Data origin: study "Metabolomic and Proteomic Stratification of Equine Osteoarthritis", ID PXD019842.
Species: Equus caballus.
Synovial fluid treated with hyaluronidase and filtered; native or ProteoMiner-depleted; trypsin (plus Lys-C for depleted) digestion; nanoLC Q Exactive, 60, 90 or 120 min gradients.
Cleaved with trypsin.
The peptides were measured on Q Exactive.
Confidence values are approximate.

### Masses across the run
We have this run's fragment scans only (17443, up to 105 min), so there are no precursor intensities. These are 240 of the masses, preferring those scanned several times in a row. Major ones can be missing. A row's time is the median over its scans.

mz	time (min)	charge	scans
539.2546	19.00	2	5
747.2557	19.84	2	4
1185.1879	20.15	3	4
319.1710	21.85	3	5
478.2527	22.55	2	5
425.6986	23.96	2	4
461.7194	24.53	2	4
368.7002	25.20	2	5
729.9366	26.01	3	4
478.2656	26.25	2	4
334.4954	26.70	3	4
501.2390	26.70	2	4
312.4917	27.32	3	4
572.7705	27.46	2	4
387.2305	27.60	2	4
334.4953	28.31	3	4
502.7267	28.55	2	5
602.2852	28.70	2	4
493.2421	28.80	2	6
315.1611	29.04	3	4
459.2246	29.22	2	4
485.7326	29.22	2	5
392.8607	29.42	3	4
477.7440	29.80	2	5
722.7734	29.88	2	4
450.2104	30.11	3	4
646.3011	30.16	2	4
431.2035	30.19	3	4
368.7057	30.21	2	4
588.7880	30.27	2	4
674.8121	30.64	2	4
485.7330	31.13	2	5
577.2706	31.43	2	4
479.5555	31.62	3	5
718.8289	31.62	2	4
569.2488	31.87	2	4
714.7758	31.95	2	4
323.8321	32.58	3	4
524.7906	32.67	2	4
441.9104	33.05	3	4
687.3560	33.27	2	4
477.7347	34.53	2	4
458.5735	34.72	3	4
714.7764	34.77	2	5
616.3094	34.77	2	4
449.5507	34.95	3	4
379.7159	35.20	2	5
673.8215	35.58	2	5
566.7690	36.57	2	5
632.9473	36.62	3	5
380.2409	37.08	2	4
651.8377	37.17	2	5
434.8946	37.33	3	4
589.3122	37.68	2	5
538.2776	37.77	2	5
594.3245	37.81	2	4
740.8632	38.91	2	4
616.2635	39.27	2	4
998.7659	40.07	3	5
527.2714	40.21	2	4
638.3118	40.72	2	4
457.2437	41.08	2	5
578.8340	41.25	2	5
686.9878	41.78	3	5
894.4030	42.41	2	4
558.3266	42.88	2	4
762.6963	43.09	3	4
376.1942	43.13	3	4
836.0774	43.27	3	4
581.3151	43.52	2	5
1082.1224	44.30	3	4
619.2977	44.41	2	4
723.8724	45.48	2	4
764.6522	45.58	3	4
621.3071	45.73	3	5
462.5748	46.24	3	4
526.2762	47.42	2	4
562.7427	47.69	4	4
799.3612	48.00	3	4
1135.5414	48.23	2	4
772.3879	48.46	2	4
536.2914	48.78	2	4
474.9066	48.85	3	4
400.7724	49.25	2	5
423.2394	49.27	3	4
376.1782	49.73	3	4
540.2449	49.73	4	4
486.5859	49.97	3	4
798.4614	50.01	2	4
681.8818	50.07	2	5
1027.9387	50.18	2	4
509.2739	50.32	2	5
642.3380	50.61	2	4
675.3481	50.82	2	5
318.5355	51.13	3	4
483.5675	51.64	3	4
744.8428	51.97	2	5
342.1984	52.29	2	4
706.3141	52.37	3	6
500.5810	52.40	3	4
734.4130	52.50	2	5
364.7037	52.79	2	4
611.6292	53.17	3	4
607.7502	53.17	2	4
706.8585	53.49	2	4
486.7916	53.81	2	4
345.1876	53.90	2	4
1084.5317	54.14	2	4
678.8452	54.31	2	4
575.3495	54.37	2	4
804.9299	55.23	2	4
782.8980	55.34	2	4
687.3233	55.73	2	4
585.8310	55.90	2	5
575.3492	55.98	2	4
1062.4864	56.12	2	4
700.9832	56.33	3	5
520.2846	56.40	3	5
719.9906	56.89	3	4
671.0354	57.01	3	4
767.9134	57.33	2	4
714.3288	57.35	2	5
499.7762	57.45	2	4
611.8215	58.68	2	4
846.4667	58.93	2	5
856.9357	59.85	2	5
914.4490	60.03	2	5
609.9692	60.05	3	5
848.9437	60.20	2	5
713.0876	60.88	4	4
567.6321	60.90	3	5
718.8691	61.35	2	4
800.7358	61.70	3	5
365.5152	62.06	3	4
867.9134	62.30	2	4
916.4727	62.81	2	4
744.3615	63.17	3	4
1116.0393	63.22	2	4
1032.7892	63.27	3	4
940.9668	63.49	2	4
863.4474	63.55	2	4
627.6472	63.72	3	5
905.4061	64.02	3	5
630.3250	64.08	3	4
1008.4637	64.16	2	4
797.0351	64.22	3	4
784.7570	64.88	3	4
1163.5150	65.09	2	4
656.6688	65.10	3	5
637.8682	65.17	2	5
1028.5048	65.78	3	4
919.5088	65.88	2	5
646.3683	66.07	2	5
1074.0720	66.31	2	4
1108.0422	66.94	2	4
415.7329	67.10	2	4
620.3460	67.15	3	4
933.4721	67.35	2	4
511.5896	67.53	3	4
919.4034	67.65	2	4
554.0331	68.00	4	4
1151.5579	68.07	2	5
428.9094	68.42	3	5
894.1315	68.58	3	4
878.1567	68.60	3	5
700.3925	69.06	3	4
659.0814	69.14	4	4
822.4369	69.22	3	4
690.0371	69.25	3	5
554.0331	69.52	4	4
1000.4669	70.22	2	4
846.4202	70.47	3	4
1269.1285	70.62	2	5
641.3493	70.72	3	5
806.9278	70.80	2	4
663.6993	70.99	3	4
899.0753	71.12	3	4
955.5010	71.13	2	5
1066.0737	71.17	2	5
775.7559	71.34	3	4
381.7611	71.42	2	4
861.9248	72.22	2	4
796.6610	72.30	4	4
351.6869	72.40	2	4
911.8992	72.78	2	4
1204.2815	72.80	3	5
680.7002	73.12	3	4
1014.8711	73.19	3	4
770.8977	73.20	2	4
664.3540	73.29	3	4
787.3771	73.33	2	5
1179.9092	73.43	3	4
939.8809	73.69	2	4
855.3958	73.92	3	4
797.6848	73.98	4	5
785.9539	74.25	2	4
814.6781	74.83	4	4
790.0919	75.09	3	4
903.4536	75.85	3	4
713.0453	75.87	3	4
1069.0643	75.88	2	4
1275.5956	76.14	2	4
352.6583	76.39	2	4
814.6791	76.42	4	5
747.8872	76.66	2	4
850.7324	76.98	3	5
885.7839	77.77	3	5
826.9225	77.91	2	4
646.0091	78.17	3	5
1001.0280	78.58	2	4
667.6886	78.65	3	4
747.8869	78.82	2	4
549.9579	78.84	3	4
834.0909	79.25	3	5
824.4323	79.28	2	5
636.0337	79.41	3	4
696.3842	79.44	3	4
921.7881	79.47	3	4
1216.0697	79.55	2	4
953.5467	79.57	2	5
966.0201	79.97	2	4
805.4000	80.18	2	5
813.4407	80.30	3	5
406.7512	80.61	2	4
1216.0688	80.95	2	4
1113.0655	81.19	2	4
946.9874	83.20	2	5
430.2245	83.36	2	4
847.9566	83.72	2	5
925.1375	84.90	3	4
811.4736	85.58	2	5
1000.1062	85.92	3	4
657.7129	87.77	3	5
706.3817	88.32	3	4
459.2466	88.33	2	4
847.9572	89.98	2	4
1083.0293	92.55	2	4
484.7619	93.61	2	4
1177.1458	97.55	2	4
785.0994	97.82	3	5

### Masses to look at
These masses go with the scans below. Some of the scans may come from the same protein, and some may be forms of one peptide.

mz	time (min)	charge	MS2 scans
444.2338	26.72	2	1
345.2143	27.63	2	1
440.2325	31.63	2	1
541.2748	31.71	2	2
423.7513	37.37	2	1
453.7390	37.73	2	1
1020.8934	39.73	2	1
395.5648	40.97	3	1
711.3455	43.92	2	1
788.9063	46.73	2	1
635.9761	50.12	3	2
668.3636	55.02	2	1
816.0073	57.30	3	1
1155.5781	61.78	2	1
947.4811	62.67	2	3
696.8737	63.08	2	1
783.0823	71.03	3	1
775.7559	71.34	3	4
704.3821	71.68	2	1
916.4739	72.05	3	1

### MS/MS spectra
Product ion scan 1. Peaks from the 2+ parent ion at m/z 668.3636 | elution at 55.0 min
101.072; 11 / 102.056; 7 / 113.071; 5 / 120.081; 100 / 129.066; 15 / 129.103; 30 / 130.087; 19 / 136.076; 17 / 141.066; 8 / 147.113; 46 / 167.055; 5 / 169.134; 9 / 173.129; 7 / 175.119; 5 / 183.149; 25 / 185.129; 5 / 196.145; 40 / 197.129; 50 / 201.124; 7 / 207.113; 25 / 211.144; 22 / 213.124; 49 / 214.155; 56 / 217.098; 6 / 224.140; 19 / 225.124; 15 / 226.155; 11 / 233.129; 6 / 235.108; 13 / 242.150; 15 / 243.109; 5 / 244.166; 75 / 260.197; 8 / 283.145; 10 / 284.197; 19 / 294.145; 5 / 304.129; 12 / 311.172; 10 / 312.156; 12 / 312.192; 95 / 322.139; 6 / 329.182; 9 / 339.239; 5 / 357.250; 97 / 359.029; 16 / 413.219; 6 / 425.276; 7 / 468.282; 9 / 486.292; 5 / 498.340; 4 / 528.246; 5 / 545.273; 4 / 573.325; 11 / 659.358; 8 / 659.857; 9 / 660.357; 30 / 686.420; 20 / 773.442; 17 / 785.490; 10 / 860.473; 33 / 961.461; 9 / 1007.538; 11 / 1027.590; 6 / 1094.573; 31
Interpreted peaks:
* 147.113 = y1
* 260.197 = y2
* 357.250 = y3
* 486.292 = y4
* 573.325 = y5
* 660.357 = y6
* 773.442 = y7
* 860.473 = y8
* 1007.538 = y9
* 1094.573 = y10
* 242.150 = b2
* 329.182 = b3
* 129.103 = y1-18
* 130.087 = y1-17
* 339.239 = y3-18
* 468.282 = y4-18
* 224.140 = b2-18
* 225.124 = b2-17
* 311.172 = b3-18
* 312.156 = b3-17
* 545.273 = b5-18
* 961.461 = b9-18
* 101.072 = a1
* 214.155 = a2
* 659.358 = precursor-18(2+)
* 173.129 = int. LS-28
* 183.149 = int. PI-28
* 201.124 = int. LS
* 207.113 = int. SF-28
* 211.144 = int. PI
* 217.098 = int. SF-18
* 235.108 = int. SF
* 304.129 = int. SFS-18
* 322.139 = int. SFS
* 102.056 = immonium E
* 120.081 = immonium F
* 659.857 = precursor-18(2+)+i
Peptide call: QLSFSLSSEPIK
Assignment confidence: 99%

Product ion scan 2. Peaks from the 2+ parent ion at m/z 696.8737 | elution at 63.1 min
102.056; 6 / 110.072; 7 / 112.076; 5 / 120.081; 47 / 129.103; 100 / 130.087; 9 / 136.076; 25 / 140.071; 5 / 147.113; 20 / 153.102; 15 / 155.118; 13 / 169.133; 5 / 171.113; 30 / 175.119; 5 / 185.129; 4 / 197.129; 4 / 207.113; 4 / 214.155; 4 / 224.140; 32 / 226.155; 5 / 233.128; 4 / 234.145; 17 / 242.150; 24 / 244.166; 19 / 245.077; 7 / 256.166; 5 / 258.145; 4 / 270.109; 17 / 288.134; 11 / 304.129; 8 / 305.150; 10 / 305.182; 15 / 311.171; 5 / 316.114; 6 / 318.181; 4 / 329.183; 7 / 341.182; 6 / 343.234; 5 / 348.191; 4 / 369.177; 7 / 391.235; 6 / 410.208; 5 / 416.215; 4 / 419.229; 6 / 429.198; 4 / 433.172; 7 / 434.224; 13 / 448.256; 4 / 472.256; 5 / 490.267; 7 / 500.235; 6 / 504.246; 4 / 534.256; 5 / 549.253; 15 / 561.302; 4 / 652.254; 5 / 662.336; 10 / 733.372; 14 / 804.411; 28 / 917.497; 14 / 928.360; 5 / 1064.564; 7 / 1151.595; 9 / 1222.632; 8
Interpreted peaks:
* 147.113 = y1
* 917.497 = y8
* 1064.564 = y9
* 1151.595 = y10
* 242.150 = b2
* 329.183 = b3
* 129.103 = y1-18
* 130.087 = y1-17
* 224.140 = b2-18
* 311.171 = b3-18
* 214.155 = a2
* 348.191 = int. LSF
* 120.081 = immonium F
Peptide call: QLSFSLSSE[Carbamidomethyl]PIK
Assignment confidence: 35%

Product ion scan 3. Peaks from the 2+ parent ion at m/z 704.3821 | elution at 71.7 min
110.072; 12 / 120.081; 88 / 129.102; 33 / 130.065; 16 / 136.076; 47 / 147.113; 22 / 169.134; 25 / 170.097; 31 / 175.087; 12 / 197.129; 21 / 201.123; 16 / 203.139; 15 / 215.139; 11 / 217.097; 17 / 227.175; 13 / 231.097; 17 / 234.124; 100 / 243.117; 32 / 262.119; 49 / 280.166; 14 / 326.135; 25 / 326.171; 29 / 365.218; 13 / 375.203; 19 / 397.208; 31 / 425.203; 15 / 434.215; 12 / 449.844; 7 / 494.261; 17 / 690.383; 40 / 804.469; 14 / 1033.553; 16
Interpreted peaks:
* 147.113 = y1
* 365.218 = y3
* 494.261 = y4
* 690.383 = y6
* 1033.553 = y9
* 262.119 = b2
* 375.203 = b3
* 129.102 = y1-18
* 234.124 = a2
* 169.134 = int. PV-28
* 197.129 = int. PV
* 215.139 = int. IT
* 231.097 = int. TE
* 326.171 = int. PVE
* 397.208 = int. PVEA
* 120.081 = immonium F
Peptide call: NFITELPVEAFK
Assignment confidence: 99%

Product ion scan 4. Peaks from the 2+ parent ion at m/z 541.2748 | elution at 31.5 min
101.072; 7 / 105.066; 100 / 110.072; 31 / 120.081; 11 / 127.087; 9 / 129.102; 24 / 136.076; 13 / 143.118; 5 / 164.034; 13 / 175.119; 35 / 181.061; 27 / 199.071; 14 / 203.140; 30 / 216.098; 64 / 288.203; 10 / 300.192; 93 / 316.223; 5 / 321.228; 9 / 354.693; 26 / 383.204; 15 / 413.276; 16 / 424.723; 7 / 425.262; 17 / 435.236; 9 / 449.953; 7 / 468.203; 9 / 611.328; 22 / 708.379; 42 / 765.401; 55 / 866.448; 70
Interpreted peaks:
* 175.119 = y1
* 288.203 = y2
* 425.262 = y3
* 611.328 = y5
* 708.379 = y6
* 354.693 = y6(2+)
* 765.401 = y7
* 383.204 = y7(2+)
* 866.448 = y8
* 216.098 = b2
* 424.723 = y8-18(2+)
* 199.071 = b2-17
* 101.072 = immonium Q
* 110.072 = immonium H
Peptide call: SQTGPGEHLR
Assignment confidence: 99%

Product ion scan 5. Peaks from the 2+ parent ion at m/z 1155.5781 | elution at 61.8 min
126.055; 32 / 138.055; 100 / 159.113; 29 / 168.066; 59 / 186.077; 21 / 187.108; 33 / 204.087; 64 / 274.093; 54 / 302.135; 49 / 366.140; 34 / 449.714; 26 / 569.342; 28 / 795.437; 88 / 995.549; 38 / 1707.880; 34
Interpreted peaks:
* 569.342 = y5
* 795.437 = y7
* 995.549 = y9
* 1707.880 = y16
* 187.108 = b2
* 302.135 = b3
* 159.113 = a2
Peptide call: SVDVSDPDNSLSVSIPEPSPLR
Assignment confidence: 90%

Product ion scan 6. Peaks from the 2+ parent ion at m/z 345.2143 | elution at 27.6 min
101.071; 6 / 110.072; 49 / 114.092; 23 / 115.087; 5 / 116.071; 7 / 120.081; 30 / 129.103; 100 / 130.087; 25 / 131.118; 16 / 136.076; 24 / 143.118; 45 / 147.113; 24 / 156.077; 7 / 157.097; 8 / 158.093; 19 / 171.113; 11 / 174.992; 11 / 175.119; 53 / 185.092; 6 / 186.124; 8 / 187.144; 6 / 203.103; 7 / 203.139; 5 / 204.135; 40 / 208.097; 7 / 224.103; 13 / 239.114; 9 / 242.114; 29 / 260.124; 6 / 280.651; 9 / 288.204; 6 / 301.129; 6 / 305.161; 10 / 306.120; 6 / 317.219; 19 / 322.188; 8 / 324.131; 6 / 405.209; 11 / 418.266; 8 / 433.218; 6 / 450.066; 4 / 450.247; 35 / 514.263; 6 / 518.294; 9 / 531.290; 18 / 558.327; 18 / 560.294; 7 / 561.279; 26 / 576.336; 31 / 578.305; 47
Interpreted peaks:
* 147.113 = y1
* 204.135 = y2
* 317.219 = y3
* 418.266 = y4
* 576.336 = y6
* 171.113 = b2
* 129.103 = y1-18
* 130.087 = y1-17
* 186.124 = y2-18
* 558.327 = y6-18
* 143.118 = a2
* 242.114 = int. GTT-18
* 260.124 = int. GTT
Peptide call: LGTTLGK
Assignment confidence: 99%

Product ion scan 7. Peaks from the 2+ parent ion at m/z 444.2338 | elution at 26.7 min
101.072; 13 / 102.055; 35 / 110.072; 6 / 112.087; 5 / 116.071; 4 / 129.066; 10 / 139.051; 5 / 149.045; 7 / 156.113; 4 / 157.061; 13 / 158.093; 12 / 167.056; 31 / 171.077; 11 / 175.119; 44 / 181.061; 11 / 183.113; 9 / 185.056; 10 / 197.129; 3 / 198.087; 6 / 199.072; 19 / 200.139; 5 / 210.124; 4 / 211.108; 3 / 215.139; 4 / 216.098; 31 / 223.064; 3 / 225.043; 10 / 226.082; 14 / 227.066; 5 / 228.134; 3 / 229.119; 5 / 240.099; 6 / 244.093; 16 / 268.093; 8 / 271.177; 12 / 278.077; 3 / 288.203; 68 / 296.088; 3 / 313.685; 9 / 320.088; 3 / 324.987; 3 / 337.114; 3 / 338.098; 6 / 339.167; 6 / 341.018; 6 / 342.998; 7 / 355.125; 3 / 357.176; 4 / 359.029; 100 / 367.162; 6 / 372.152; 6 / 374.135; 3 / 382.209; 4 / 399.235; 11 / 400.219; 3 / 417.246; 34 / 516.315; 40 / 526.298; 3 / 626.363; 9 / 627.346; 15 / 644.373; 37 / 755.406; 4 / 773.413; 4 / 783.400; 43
Interpreted peaks:
* 175.119 = y1
* 288.203 = y2
* 417.246 = y3
* 516.315 = y4
* 644.373 = y5
* 773.413 = y6
* 244.093 = b2
* 372.152 = b3
* 158.093 = y1-17
* 271.177 = y2-17
* 399.235 = y3-18
* 400.219 = y3-17
* 626.363 = y5-18
* 627.346 = y5-17
* 313.685 = y5-18(2+)
* 755.406 = y6-18
* 226.082 = b2-18
* 227.066 = b2-17
* 355.125 = b3-17
* 216.098 = a2
* 200.139 = int. QV-28
* 211.108 = int. VE-18
* 228.134 = int. QV
* 229.119 = int. VE
* 339.167 = int. EQV-18
* 357.176 = int. EQV
* 101.072 = immonium Q
* 102.055 = immonium E
* 112.087 = immonium R-17
Peptide call: NEQVEIR
Assignment confidence: 99%

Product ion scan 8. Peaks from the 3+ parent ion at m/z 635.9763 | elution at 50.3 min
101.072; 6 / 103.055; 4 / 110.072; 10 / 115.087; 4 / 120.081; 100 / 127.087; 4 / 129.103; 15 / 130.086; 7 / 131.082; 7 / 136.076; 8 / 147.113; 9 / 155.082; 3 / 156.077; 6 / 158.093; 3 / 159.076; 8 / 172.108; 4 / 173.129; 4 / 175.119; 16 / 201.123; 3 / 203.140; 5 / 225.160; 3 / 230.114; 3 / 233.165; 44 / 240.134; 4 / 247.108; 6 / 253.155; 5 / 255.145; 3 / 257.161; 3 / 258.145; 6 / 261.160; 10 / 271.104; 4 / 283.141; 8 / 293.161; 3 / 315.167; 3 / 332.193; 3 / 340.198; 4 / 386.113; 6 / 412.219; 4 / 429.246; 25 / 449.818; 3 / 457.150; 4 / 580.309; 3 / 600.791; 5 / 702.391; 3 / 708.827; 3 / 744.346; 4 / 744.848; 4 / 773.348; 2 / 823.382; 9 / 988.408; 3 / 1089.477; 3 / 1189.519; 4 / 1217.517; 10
Interpreted peaks:
* 147.113 = y1
* 332.193 = y3
* 429.246 = y4
* 600.791 = y10(2+)
* 708.827 = y12(2+)
* 744.346 = y13(2+)
* 823.382 = y15(2+)
* 261.160 = b2
* 129.103 = y1-18
* 130.086 = y1-17
* 257.161 = y2-18
* 258.145 = y2-17
* 315.167 = y3-17
* 412.219 = y4-17
* 233.165 = a2
* 127.087 = int. PG-28
* 131.082 = int. SA-28
* 155.082 = int. PG
* 159.076 = int. SA
* 173.129 = int. LS-28
* 201.123 = int. LS
* 230.114 = int. SAA
* 283.141 = int. PGQ
* 101.072 = immonium Q
* 120.081 = immonium F
* 744.848 = y13(2+)+i
Peptide call: FLSAATDGNRWEEPGQK
Assignment confidence: 90%

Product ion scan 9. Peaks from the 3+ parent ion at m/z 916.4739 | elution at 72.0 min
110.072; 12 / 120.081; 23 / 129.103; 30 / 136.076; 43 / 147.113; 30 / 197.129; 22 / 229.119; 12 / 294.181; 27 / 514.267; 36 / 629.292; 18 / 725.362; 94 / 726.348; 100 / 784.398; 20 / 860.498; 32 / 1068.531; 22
Interpreted peaks:
* 147.113 = y1
* 294.181 = y2
* 514.267 = y4
* 725.362 = y6
* 1068.531 = y9
* 197.129 = b2
* 860.498 = b8
* 129.103 = y1-18
* 229.119 = int. LD
* 110.072 = immonium H
* 120.081 = immonium F
* 136.076 = immonium Y
Peptide call: VPTAIHQLYLDSNNIETIPNGYFK
Assignment confidence: 90%

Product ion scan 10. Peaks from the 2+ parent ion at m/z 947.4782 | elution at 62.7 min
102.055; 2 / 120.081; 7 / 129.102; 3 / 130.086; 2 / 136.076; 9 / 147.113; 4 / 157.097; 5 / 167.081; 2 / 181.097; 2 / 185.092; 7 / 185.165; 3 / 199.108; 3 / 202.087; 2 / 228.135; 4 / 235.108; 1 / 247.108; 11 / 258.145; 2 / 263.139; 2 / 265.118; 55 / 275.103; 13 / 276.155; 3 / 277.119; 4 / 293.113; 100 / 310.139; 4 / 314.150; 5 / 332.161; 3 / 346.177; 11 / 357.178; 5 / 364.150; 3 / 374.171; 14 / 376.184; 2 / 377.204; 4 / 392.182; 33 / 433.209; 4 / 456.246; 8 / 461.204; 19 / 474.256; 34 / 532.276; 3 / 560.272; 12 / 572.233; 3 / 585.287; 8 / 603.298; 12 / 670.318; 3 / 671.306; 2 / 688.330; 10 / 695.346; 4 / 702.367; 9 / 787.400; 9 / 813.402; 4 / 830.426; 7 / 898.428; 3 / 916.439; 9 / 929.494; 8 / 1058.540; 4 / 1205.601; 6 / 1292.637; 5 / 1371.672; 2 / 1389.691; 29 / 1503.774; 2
Interpreted peaks:
* 147.113 = y1
* 276.155 = y2
* 377.204 = y3
* 474.256 = y4
* 603.298 = y5
* 702.367 = y6
* 830.426 = y7
* 929.494 = y8
* 1058.540 = y9
* 1205.601 = y10
* 1292.637 = y11
* 1389.691 = y12
* 695.346 = y12(2+)
* 293.113 = b2
* 392.182 = b3
* 129.102 = y1-18
* 130.086 = y1-17
* 258.145 = y2-18
* 456.246 = y4-18
* 585.287 = y5-18
* 813.402 = y7-17
* 1371.672 = y12-18
* 275.103 = b2-18
* 374.171 = b3-18
* 102.055 = a1
* 265.118 = a2
* 157.097 = int. PS-28
* 167.081 = int. PS-18
* 181.097 = int. PT-18
* 185.092 = int. PS
* 199.108 = int. PT
* 228.135 = int. VQ
* 235.108 = int. SF
* 263.139 = int. YV
* 277.119 = int. FE
* 314.150 = int. PSF-18
* 332.161 = int. PSF
* 357.178 = int. EVQ
* 364.150 = int. SFE
* 376.184 = int. FEV
* 461.204 = int. PSFE
* 560.272 = int. PSFEV
* 688.330 = int. PSFEVQ
* 120.081 = immonium F
* 136.076 = immonium Y
Peptide call: EYVLPSFEVQVEPTEK
Assignment confidence: 99%

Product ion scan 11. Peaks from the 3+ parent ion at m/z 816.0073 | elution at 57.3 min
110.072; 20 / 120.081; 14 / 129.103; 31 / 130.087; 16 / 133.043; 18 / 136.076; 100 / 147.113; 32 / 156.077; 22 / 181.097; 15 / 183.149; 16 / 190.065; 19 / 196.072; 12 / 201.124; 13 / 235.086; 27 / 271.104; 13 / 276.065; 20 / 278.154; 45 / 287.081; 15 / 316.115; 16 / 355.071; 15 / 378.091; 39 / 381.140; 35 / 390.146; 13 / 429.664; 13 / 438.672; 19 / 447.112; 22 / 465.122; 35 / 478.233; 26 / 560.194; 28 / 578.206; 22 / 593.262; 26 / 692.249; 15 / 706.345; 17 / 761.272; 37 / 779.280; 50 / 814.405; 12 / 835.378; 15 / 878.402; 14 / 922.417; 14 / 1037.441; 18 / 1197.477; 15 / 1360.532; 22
Interpreted peaks:
* 147.113 = y1
* 278.154 = y2
* 478.233 = y4
* 593.262 = y5
* 706.345 = y6
* 922.417 = y8
* 1037.441 = y9
* 1197.477 = y10
* 1360.532 = y11
* 378.091 = b2
* 465.122 = b3
* 578.206 = b4
* 692.249 = b5
* 779.280 = b6
* 129.103 = y1-18
* 130.087 = y1-17
* 447.112 = b3-18
* 560.194 = b4-18
* 761.272 = b6-18
* 190.065 = a1
* 201.124 = int. SI
* 276.065 = int. C[Carbamidomethyl]D
* 316.115 = int. DAE
* 133.043 = immonium C(cam)
* 136.076 = immonium Y
Peptide call: [Carbamidomethyl]-C[Carbamidomethyl]C[Carbamidomethyl]SINSPPLYC[Carbamidomethyl]DSEIDAEMK
Assignment confidence: 90%

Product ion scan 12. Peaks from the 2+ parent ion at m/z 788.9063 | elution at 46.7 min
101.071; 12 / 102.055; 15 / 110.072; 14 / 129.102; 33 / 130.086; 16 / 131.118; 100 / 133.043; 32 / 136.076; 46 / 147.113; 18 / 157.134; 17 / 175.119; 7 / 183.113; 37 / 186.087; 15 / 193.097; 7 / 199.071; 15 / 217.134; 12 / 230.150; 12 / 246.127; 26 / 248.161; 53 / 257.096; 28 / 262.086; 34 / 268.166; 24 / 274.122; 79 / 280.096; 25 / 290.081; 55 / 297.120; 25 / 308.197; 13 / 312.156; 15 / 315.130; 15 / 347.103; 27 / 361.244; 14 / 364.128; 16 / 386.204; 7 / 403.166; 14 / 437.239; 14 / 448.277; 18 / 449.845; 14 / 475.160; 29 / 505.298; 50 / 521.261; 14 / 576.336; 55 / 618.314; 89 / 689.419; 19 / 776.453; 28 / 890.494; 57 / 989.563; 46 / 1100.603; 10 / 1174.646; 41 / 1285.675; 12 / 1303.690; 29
Interpreted peaks:
* 147.113 = y1
* 248.161 = y2
* 361.244 = y3
* 448.277 = y4
* 505.298 = y5
* 576.336 = y6
* 689.419 = y7
* 776.453 = y8
* 890.494 = y9
* 989.563 = y10
* 1174.646 = y12
* 1303.690 = y13
* 274.122 = b2
* 403.166 = b3
* 129.102 = y1-18
* 130.086 = y1-17
* 230.150 = y2-18
* 437.239 = y9-17(2+)
* 1100.603 = y11-17
* 1285.675 = y13-18
* 246.127 = a2
* 186.087 = int. GQ
* 262.086 = int. C[Carbamidomethyl]E-28
* 290.081 = int. C[Carbamidomethyl]E
* 297.120 = int. EGQ-18
* 315.130 = int. EGQ
* 347.103 = int. C[Carbamidomethyl]EG
* 386.204 = int. NSLA
* 475.160 = int. C[Carbamidomethyl]EGQ
* 101.071 = immonium Q
* 102.055 = immonium E
* 133.043 = immonium C(cam)
Peptide call: IC[Carbamidomethyl]EGQVNSLAGSITK
Assignment confidence: 99%

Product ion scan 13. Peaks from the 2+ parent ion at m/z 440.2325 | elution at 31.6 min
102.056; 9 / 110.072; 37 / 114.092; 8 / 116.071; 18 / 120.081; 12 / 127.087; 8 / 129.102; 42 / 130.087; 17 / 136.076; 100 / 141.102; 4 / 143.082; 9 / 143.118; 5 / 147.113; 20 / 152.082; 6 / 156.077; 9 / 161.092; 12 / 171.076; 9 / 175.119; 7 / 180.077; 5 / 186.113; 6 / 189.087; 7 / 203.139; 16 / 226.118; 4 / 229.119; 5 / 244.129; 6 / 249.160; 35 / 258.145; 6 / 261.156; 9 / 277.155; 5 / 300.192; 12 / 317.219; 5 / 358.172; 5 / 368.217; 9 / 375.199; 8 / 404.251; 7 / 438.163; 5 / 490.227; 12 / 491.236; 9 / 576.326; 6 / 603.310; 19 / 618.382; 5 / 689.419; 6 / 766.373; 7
Interpreted peaks:
* 147.113 = y1
* 261.156 = y2
* 375.199 = y3
* 490.227 = y4
* 603.310 = y5
* 766.373 = y6
* 277.155 = b2
* 129.102 = y1-18
* 130.087 = y1-17
* 244.129 = y2-17
* 358.172 = y3-17
* 249.160 = a2
* 229.119 = int. LD
* 136.076 = immonium Y
Peptide call: LYLDNNK
Assignment confidence: 99%

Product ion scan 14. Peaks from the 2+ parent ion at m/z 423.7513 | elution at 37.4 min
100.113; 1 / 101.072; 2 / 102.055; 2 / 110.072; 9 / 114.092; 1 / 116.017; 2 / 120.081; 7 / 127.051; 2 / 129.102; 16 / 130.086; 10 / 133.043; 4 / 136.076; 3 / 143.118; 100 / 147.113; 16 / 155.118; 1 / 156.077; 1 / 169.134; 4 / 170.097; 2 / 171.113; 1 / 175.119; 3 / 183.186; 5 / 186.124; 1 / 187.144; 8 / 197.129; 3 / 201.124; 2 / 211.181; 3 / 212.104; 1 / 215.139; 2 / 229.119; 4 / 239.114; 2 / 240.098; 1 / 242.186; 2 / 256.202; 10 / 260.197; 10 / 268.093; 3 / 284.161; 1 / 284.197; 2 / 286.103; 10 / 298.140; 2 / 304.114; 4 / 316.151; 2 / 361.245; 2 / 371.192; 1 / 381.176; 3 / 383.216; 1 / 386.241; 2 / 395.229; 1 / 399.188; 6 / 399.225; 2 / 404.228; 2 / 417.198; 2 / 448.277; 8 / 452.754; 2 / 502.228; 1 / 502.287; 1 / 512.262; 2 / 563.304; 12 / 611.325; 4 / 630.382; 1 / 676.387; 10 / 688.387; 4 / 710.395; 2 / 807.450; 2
Interpreted peaks:
* 147.113 = y1
* 260.197 = y2
* 361.245 = y3
* 448.277 = y4
* 563.304 = y5
* 676.387 = y6
* 171.113 = b1
* 284.197 = b2
* 399.225 = b3
* 129.102 = y1-18
* 130.086 = y1-17
* 242.186 = y2-18
* 143.118 = a1
* 256.202 = a2
* 187.144 = int. TL-28
* 197.129 = int. TL-18
* 201.124 = int. LD-28
* 215.139 = int. TL
* 229.119 = int. LD
* 286.103 = int. DST-18
* 298.140 = int. LDS-18
* 304.114 = int. DST
* 316.151 = int. LDS
* 417.198 = int. LDST
Peptide call: [Carbamidomethyl]-ILDSTLK
Assignment confidence: 90%

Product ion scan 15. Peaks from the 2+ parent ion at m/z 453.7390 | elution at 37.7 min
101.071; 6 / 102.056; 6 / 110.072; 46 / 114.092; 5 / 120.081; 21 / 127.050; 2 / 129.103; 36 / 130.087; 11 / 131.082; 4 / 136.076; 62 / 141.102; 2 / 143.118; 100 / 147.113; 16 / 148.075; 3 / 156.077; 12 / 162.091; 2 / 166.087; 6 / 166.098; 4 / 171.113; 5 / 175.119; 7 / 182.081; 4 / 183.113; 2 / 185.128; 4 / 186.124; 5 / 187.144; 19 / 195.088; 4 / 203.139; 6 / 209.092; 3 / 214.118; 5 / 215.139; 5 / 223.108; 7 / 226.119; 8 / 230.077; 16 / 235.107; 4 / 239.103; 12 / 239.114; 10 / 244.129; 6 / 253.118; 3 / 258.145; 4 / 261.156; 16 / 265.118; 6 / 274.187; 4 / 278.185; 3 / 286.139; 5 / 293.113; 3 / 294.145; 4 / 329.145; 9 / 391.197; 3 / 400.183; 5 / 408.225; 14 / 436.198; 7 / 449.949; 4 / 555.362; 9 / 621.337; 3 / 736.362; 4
Interpreted peaks:
* 147.113 = y1
* 261.156 = y2
* 408.225 = y3
* 621.337 = y5
* 736.362 = y6
* 171.113 = b1
* 286.139 = b2
* 400.183 = b3
* 129.103 = y1-18
* 130.087 = y1-17
* 244.129 = y2-17
* 391.197 = y3-17
* 143.118 = a1
* 258.145 = a2
* 329.145 = int. DNV
* 120.081 = immonium F
Peptide call: [Carbamidomethyl]-LDNVFNK
Assignment confidence: 90%

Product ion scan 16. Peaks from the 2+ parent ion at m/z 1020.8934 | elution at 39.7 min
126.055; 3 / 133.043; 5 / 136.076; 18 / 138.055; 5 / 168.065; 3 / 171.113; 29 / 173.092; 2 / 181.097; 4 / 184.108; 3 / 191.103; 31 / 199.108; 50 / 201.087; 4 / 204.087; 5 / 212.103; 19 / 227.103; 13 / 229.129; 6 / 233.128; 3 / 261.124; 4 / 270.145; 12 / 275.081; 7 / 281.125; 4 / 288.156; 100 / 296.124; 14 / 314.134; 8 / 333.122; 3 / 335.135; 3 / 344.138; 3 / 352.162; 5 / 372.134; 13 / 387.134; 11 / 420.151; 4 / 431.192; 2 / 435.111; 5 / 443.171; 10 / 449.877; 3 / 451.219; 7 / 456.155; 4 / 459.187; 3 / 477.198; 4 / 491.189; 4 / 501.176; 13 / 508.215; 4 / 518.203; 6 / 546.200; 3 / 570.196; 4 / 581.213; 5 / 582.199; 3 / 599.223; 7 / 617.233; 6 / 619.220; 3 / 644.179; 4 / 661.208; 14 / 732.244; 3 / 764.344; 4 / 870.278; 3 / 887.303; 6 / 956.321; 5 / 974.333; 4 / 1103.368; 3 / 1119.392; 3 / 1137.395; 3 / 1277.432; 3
Interpreted peaks:
* 191.103 = y2
* 288.156 = y3
* 451.219 = y4
* 764.344 = y7
* 546.200 = b5
* 617.233 = b6
* 1277.432 = b11
* 173.092 = y2-18
* 270.145 = y3-18
* 599.223 = b6-18
* 518.203 = a5
* 296.124 = int. PES-18
* 314.134 = int. PES
* 372.134 = int. PNC[Carbamidomethyl]
* 387.134 = int. PEC[Carbamidomethyl]
* 435.111 = int. C[Carbamidomethyl]NC[Carbamidomethyl]
* 443.171 = int. PNC[Carbamidomethyl]A
* 477.198 = int. PESY
* 501.176 = int. PEC[Carbamidomethyl]N
* 661.208 = int. PEC[Carbamidomethyl]NC[Carbamidomethyl]
* 133.043 = immonium C(cam)
* 136.076 = immonium Y
Peptide call: SSPNC[Carbamidomethyl]APEC[Carbamidomethyl]NC[Carbamidomethyl]PESYPTA
Assignment confidence: 90%

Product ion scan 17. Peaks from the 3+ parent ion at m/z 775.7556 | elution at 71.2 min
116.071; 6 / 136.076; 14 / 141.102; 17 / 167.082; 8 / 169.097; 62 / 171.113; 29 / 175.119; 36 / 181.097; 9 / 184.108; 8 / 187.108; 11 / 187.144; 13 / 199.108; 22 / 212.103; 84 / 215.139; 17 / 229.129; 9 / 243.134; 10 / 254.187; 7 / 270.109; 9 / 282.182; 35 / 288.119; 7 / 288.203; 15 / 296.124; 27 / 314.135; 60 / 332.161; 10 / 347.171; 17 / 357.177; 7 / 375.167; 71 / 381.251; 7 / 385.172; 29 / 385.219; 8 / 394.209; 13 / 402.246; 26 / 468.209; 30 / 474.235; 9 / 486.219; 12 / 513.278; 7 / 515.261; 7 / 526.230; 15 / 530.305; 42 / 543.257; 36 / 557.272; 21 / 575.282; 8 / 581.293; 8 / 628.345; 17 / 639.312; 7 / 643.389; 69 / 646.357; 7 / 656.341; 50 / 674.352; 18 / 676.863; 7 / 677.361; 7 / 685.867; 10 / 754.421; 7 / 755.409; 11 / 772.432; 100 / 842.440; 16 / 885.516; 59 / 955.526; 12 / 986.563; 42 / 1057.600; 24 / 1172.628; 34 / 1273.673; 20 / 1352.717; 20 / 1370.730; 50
Interpreted peaks:
* 175.119 = y1
* 288.203 = y2
* 402.246 = y3
* 530.305 = y4
* 643.389 = y5
* 772.432 = y6
* 885.516 = y7
* 986.563 = y8
* 1057.600 = y9
* 1172.628 = y10
* 1273.673 = y11
* 1370.730 = y12
* 685.867 = y12(2+)
* 187.108 = b2
* 674.352 = b6
* 842.440 = b8
* 955.526 = b9
* 385.219 = y3-17
* 513.278 = y4-17
* 754.421 = y6-18
* 755.409 = y6-17
* 1352.717 = y12-18
* 676.863 = y12-18(2+)
* 677.361 = y12-17(2+)
* 169.097 = b2-18
* 282.182 = b3-18
* 656.341 = b6-18
* 646.357 = a6
* 171.113 = int. PT-28
* 181.097 = int. PT-18
* 184.108 = int. PN-28
* 187.144 = int. TL-28
* 199.108 = int. PT
* 212.103 = int. PN
* 215.139 = int. TL
* 243.134 = int. LE
* 270.109 = int. TDA-18
* 288.119 = int. TDA
* 296.124 = int. PTD-18
* 314.135 = int. PTD
* 332.161 = int. YPA
* 375.167 = int. PNY
* 385.172 = int. PTDA
* 486.219 = int. PTDAT
* 543.257 = int. PNYPA
* 136.076 = immonium Y
Peptide call: VSLPNYPAIPTDATLELQNLR
Assignment confidence: 99%

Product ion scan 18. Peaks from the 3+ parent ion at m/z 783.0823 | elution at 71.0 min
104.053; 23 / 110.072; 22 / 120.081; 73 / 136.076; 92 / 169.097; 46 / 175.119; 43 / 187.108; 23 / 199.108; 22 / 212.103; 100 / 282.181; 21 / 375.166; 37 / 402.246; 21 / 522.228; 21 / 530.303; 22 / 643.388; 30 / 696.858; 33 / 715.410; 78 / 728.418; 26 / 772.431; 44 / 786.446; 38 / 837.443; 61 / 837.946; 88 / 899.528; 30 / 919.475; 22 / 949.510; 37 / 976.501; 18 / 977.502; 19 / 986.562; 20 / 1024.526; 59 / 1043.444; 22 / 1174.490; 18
Compared with scan 17, this peptide measures about 21.98 Da heavier. The peaks in common include scan 17's b2, y1, y3, y4, y5, y6 and y8. Shifted by that mass, divided by the ion's charge: scan 17's y12(2+) to 696.858.
Interpreted peaks:
* 175.119 = y1
* 402.246 = y3
* 530.303 = y4
* 643.388 = y5
* 772.431 = y6
* 986.562 = y8
* 696.858 = y12(2+)
* 837.443 = y15(2+)
* 1024.526 = y18(2+)
* 187.108 = b2
* 169.097 = b2-18
* 282.181 = b3-18
* 199.108 = int. PT
* 212.103 = int. PN
* 375.166 = int. PNY
* 136.076 = immonium Y
* 837.946 = y15(2+)+i
Peptide call: VSLPNYPAIPTDATLELQNLR with a sodium ion in place of a proton (+21.982 Da) (unlocalised)
Assignment confidence: 90%

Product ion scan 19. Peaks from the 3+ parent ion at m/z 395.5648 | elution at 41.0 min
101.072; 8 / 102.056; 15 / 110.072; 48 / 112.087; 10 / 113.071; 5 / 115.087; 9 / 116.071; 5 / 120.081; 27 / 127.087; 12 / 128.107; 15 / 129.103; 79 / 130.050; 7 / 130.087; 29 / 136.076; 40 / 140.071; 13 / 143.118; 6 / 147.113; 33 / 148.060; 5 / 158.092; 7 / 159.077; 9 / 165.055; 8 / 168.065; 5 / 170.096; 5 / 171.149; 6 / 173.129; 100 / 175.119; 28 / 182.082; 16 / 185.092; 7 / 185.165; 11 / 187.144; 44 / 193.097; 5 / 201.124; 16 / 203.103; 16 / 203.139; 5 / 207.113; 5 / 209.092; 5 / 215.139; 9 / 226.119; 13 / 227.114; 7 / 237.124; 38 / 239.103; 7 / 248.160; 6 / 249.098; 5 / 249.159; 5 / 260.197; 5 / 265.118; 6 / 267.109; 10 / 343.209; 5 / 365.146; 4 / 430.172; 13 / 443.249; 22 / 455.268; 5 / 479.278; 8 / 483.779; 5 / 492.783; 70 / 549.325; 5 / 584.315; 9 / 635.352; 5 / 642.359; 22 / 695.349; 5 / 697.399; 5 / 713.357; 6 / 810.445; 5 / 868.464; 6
Interpreted peaks:
* 175.119 = y1
* 642.359 = y5
* 443.249 = y7(2+)
* 492.783 = y8(2+)
* 549.325 = y9(2+)
* 201.124 = b2
* 158.092 = y1-17
* 868.464 = y7-17
* 483.779 = y8-18(2+)
* 173.129 = a2
* 343.209 = int. VSR
* 101.072 = immonium Q
* 102.056 = immonium E
* 112.087 = immonium R-17
Peptide call: SLVSRPLQER
Assignment confidence: 99%

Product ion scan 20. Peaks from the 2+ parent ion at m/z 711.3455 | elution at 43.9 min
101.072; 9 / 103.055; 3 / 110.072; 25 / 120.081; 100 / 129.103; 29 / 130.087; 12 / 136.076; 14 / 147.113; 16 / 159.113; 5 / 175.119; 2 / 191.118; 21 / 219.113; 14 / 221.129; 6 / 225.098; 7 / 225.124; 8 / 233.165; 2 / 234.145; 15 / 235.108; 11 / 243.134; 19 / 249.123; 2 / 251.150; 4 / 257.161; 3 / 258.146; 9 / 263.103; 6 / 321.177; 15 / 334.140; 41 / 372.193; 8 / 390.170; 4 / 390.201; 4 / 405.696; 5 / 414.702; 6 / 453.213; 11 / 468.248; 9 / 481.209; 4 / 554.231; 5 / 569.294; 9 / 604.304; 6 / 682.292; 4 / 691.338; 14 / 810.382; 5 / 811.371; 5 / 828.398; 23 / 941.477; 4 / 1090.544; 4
Interpreted peaks:
* 147.113 = y1
* 604.304 = y5
* 691.338 = y6
* 828.398 = y7
* 414.702 = y7(2+)
* 941.477 = y8
* 219.113 = b2
* 334.140 = b3
* 481.209 = b4
* 453.213 = b8(2+)
* 129.103 = y1-18
* 130.087 = y1-17
* 257.161 = y2-18
* 258.146 = y2-17
* 810.382 = y7-18
* 811.371 = y7-17
* 405.696 = y7-18(2+)
* 191.118 = a2
* 225.098 = int. HS
* 235.108 = int. DF-28
* 251.150 = int. IH
* 263.103 = int. DF
* 101.072 = immonium Q
* 110.072 = immonium H
* 120.081 = immonium F
Peptide call: FADFIHSSNQQK
Assignment confidence: 99%

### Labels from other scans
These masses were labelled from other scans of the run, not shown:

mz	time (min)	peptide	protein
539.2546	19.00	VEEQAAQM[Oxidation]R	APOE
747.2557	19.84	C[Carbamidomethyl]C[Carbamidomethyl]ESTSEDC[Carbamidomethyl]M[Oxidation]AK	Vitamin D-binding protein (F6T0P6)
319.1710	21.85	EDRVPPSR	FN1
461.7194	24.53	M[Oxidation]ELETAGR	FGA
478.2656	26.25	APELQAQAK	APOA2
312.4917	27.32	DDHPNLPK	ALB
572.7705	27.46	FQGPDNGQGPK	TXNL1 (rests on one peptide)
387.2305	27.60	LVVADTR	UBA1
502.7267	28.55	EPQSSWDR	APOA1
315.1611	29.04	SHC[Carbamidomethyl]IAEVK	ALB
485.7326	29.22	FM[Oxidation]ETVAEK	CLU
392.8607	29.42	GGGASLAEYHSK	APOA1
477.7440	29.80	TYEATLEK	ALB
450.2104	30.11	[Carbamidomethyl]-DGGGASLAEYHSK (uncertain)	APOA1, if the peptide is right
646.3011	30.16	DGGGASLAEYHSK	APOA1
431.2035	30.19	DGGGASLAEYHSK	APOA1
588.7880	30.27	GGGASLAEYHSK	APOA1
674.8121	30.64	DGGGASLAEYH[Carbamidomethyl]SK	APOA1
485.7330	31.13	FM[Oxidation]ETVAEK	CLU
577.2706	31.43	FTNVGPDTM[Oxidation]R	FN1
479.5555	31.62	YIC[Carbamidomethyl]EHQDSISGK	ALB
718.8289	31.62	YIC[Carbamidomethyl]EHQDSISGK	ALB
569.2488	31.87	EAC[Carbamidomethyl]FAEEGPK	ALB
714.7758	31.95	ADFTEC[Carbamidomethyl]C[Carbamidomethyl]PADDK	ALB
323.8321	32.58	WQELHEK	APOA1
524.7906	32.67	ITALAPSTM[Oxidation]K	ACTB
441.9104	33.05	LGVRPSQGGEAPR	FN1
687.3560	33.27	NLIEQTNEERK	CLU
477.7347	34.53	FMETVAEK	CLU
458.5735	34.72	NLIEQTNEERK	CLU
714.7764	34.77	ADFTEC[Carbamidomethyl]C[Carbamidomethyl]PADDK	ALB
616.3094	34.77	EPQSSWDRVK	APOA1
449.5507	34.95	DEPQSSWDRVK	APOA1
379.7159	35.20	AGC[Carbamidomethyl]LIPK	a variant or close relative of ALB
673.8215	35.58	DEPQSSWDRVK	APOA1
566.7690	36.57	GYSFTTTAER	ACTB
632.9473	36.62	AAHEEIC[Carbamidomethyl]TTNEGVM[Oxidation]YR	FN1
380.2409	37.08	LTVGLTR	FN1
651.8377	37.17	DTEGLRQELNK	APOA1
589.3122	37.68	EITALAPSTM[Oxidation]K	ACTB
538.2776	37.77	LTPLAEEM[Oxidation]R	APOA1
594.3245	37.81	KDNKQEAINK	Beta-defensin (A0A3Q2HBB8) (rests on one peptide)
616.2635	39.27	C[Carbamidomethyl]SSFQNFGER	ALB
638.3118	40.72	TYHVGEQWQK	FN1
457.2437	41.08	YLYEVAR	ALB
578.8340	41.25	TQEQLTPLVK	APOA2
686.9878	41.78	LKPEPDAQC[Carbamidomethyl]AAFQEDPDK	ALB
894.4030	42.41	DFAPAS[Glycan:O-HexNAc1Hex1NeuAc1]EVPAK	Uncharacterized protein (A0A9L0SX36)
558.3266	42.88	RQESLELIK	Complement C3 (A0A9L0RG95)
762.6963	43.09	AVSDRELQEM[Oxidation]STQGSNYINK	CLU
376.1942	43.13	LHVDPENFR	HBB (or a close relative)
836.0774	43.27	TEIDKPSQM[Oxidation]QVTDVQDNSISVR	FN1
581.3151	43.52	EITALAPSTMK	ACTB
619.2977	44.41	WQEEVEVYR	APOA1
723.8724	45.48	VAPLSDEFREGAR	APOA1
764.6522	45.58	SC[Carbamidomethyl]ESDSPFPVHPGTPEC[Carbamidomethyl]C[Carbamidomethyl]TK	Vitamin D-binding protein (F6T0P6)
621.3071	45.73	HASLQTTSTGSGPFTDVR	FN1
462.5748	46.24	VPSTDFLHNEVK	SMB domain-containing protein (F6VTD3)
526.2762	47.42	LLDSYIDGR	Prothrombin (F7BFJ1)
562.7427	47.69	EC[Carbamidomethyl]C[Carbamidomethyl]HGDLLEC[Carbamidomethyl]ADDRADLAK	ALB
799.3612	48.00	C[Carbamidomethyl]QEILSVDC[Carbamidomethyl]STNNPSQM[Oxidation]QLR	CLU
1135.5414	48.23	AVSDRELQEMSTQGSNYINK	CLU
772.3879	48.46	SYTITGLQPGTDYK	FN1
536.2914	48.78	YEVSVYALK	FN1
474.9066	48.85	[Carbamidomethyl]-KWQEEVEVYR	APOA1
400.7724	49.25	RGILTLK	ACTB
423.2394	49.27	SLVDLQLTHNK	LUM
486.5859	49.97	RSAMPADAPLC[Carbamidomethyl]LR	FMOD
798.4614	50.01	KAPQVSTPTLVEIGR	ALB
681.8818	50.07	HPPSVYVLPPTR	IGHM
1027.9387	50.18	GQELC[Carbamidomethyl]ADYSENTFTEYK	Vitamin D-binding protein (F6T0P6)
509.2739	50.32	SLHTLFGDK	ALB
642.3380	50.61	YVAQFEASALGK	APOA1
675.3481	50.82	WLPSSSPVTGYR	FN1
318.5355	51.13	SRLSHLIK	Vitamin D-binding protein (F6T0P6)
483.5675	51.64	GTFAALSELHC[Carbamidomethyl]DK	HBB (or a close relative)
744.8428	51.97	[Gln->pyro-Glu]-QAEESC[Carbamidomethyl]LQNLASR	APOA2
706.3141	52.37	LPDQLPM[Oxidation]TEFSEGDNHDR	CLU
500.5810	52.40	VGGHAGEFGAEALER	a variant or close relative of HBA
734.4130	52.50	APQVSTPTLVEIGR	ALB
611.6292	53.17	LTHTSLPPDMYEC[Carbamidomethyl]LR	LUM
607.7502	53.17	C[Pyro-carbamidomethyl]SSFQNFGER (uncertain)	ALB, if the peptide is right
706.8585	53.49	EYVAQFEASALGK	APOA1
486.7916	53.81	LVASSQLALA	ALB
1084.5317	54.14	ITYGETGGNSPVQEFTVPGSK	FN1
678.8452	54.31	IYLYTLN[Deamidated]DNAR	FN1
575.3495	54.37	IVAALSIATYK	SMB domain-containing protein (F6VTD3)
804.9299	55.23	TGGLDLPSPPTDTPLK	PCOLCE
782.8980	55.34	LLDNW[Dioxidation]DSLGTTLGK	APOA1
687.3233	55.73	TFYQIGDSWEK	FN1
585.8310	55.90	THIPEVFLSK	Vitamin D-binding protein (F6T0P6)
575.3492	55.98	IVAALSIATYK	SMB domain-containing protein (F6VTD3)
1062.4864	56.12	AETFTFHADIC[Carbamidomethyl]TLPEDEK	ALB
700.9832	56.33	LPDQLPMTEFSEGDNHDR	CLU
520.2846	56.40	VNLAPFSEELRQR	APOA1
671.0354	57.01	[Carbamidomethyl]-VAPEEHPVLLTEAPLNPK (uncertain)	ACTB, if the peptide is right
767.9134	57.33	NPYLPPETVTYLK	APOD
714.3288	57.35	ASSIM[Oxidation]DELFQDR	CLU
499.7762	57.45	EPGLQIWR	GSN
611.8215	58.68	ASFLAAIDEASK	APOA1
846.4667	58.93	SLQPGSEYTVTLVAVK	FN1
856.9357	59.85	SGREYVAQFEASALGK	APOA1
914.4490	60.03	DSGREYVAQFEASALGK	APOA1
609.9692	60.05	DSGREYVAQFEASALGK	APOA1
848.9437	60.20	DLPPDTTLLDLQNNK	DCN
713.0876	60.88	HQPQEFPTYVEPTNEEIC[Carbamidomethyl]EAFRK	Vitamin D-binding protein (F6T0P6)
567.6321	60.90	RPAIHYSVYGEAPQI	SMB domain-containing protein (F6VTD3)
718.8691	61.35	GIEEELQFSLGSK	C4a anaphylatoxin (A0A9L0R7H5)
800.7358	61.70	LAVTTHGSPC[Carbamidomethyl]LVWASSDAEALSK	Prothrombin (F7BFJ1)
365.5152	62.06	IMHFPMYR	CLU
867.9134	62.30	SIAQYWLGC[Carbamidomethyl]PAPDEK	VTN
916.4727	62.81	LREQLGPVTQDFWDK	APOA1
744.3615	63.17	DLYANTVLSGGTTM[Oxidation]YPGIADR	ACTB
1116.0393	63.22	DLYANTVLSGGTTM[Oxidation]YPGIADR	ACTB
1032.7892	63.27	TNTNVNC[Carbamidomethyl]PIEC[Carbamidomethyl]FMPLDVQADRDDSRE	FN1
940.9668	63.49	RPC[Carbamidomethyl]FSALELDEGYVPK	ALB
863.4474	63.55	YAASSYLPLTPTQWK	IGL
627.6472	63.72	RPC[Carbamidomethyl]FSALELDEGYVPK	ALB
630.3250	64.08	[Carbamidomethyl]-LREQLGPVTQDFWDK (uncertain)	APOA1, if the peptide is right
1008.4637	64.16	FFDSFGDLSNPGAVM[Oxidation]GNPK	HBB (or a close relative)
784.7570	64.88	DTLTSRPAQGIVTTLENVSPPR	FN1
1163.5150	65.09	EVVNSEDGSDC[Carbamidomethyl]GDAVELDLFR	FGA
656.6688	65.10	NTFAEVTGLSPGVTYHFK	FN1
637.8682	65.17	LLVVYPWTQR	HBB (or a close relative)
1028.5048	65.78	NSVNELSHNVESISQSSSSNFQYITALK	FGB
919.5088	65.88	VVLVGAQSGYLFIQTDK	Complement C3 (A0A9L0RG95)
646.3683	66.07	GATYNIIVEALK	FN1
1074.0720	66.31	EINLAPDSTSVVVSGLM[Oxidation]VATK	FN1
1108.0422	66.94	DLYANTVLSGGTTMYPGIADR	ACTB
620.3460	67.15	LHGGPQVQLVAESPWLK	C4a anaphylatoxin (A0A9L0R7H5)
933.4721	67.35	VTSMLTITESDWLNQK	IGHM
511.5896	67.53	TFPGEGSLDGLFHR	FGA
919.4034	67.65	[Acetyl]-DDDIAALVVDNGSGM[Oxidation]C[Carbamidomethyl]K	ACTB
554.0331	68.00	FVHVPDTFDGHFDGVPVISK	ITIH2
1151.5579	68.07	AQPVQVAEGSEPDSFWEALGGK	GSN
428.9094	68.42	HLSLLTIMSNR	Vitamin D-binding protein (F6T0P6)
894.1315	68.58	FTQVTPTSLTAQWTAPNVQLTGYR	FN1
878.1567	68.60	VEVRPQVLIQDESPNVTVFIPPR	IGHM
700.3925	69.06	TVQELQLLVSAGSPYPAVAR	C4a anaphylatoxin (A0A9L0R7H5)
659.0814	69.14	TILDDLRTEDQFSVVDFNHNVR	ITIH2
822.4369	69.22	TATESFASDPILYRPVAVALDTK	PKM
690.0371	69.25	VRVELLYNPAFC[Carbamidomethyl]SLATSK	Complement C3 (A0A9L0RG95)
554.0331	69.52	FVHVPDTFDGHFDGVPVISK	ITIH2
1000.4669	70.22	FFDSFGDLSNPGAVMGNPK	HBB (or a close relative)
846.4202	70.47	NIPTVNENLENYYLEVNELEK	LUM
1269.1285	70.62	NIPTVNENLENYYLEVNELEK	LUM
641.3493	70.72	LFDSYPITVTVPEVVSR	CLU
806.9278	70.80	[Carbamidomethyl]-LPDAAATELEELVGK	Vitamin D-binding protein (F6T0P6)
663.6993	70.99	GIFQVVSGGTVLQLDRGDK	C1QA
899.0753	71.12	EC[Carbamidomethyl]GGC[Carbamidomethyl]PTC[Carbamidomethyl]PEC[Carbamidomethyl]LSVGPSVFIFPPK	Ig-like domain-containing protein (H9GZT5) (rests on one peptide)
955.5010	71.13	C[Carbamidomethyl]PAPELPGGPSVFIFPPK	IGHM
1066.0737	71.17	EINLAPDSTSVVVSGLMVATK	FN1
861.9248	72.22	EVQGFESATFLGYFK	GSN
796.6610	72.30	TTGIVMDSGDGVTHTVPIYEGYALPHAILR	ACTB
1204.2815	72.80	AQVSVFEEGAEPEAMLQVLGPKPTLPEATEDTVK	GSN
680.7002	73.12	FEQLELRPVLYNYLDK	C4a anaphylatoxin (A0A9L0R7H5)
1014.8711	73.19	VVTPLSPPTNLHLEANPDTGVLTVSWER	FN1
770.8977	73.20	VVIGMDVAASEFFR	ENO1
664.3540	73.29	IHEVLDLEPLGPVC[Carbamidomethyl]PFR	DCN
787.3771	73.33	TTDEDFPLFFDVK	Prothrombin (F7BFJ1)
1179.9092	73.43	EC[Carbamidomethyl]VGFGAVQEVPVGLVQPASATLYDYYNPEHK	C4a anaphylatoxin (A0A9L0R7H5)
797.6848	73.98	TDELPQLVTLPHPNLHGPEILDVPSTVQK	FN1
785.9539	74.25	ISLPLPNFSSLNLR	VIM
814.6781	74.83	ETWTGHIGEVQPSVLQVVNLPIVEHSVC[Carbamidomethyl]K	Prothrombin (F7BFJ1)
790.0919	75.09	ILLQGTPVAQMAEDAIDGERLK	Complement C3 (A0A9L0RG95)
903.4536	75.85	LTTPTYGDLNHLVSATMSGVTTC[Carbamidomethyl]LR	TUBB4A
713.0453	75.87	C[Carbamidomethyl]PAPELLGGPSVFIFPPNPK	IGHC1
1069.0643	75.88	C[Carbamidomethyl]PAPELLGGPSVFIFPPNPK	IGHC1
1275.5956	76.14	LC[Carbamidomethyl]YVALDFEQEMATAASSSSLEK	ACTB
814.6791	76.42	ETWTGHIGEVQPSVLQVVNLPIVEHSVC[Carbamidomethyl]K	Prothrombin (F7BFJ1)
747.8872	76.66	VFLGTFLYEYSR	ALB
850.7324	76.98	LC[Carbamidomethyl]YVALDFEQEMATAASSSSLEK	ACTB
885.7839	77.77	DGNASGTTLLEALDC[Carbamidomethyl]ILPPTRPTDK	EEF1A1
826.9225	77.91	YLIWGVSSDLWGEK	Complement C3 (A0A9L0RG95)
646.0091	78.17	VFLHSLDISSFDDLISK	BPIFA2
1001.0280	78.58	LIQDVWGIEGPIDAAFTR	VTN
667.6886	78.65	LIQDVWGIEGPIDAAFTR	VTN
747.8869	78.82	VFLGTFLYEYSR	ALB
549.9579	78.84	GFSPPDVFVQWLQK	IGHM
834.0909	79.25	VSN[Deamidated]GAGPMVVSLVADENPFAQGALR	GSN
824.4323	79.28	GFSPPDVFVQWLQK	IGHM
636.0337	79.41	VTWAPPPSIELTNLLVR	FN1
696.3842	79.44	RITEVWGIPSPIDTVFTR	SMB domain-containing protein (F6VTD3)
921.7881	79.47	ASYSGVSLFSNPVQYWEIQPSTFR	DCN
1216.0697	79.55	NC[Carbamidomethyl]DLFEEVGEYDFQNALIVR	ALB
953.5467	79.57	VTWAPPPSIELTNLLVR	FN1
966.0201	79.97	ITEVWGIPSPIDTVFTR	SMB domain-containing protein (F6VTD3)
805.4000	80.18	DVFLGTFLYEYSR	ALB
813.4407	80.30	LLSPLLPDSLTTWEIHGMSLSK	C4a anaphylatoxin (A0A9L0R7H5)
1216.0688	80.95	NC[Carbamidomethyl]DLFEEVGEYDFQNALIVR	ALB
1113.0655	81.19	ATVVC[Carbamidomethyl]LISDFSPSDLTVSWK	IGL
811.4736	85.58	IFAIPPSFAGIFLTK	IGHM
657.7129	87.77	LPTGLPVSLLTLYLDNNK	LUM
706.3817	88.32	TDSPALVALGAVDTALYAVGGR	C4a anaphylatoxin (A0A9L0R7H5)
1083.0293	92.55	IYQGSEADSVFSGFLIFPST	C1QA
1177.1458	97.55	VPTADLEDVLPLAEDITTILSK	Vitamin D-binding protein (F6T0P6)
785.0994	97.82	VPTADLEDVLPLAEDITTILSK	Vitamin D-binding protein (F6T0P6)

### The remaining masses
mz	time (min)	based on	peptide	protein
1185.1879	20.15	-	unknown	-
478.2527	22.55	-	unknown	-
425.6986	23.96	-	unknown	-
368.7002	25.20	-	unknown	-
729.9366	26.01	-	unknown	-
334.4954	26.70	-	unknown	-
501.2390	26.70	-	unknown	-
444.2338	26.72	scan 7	NEQVEIR	Complement C3 (A0A9L0RG95)
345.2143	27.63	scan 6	LGTTLGK	APOA1
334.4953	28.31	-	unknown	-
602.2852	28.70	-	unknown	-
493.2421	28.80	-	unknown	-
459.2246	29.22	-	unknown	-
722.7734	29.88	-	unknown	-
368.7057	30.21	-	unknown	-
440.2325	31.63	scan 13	LYLDNNK	LUM
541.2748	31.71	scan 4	SQTGPGEHLR	THBS4
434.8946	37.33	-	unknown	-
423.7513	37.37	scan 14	[Carbamidomethyl]-ILDSTLK	Vitamin D-binding protein (F6T0P6)
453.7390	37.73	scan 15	[Carbamidomethyl]-LDNVFNK	BPIFA2
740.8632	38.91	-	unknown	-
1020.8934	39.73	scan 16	SSPNC[Carbamidomethyl]APEC[Carbamidomethyl]NC[Carbamidomethyl]PESYPTA	LUM
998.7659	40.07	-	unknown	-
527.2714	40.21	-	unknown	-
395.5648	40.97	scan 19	SLVSRPLQER	APOE
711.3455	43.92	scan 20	FADFIHSSNQQK	A2M
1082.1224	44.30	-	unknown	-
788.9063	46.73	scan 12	IC[Carbamidomethyl]EGQVNSLAGSITK	a variant or close relative of Complement C3 (A0A9L0RG95)
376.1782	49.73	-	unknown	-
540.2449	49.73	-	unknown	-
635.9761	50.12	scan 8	FLSAATDGNRWEEPGQK	a variant or close relative of Complement C3 (A0A9L0RG95)
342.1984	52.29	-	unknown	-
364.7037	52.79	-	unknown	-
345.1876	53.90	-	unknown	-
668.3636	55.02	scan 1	QLSFSLSSEPIK	A2M
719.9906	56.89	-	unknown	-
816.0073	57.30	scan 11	[Carbamidomethyl]-C[Carbamidomethyl]C[Carbamidomethyl]SINSPPLYC[Carbamidomethyl]DSEIDAEMK	Vitamin D-binding protein (F6T0P6)
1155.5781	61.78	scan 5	SVDVSDPDNSLSVSIPEPSPLR	ACAN
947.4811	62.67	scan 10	EYVLPSFEVQVEPTEK	Complement C3 (A0A9L0RG95)
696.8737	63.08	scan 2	QLSFSLSSE[Carbamidomethyl]PIK (only a guess)	A2M, if the peptide is right
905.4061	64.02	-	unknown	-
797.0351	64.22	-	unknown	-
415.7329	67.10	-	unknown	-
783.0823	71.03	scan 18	VSLPNYPAIPTDATLELQNLR plus a sodium ion in place of a proton (+21.982 Da), site not determined	ACAN
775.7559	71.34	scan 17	VSLPNYPAIPTDATLELQNLR	ACAN
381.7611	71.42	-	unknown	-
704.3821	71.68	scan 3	NFITELPVEAFK	PRELP
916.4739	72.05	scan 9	VPTAIHQLYLDSNNIETIPNGYFK	PRELP
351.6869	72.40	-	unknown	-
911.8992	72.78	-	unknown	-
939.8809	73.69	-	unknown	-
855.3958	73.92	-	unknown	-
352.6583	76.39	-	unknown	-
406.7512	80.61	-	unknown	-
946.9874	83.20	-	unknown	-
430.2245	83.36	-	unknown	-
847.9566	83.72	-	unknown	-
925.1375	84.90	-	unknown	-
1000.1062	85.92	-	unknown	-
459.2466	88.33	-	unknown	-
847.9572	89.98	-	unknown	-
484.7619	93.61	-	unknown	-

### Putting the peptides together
- Scans 1 and 20: 2 peptides of Alpha-2-macroglobulin (A2M, F6QAD8). These scans cover residues 189-200 and 629-640 of its 1467 residues. Scan 2 may belong here too.
- Scans 3 and 9: 2 peptides of Proline and arginine rich end leucine rich repeat protein (PRELP, A0A5F5PMQ1). These scans cover residues 131-142 and 259-282 of its 401 residues.
- Scans 5, 17 and 18: 2 peptides of Aggrecan core protein (ACAN, F7C3C6). These scans cover residues 19-40 and 104-124 of its 2665 residues.
- Scans 7, 8, 10 and 12: 4 peptides of Complement C3 (C3, A0A9L0RG95) or of its close relatives.
- Scans 11 and 14: 2 peptides of Vitamin D-binding protein (GC, F6T0P6). These scans cover residues 378-384 and 466-485 of its 488 residues.
- Scans 13 and 16: 2 peptides of Lumican (LUM, A0A9L0T021). These scans cover residues 49-66 and 226-232 of its 354 residues.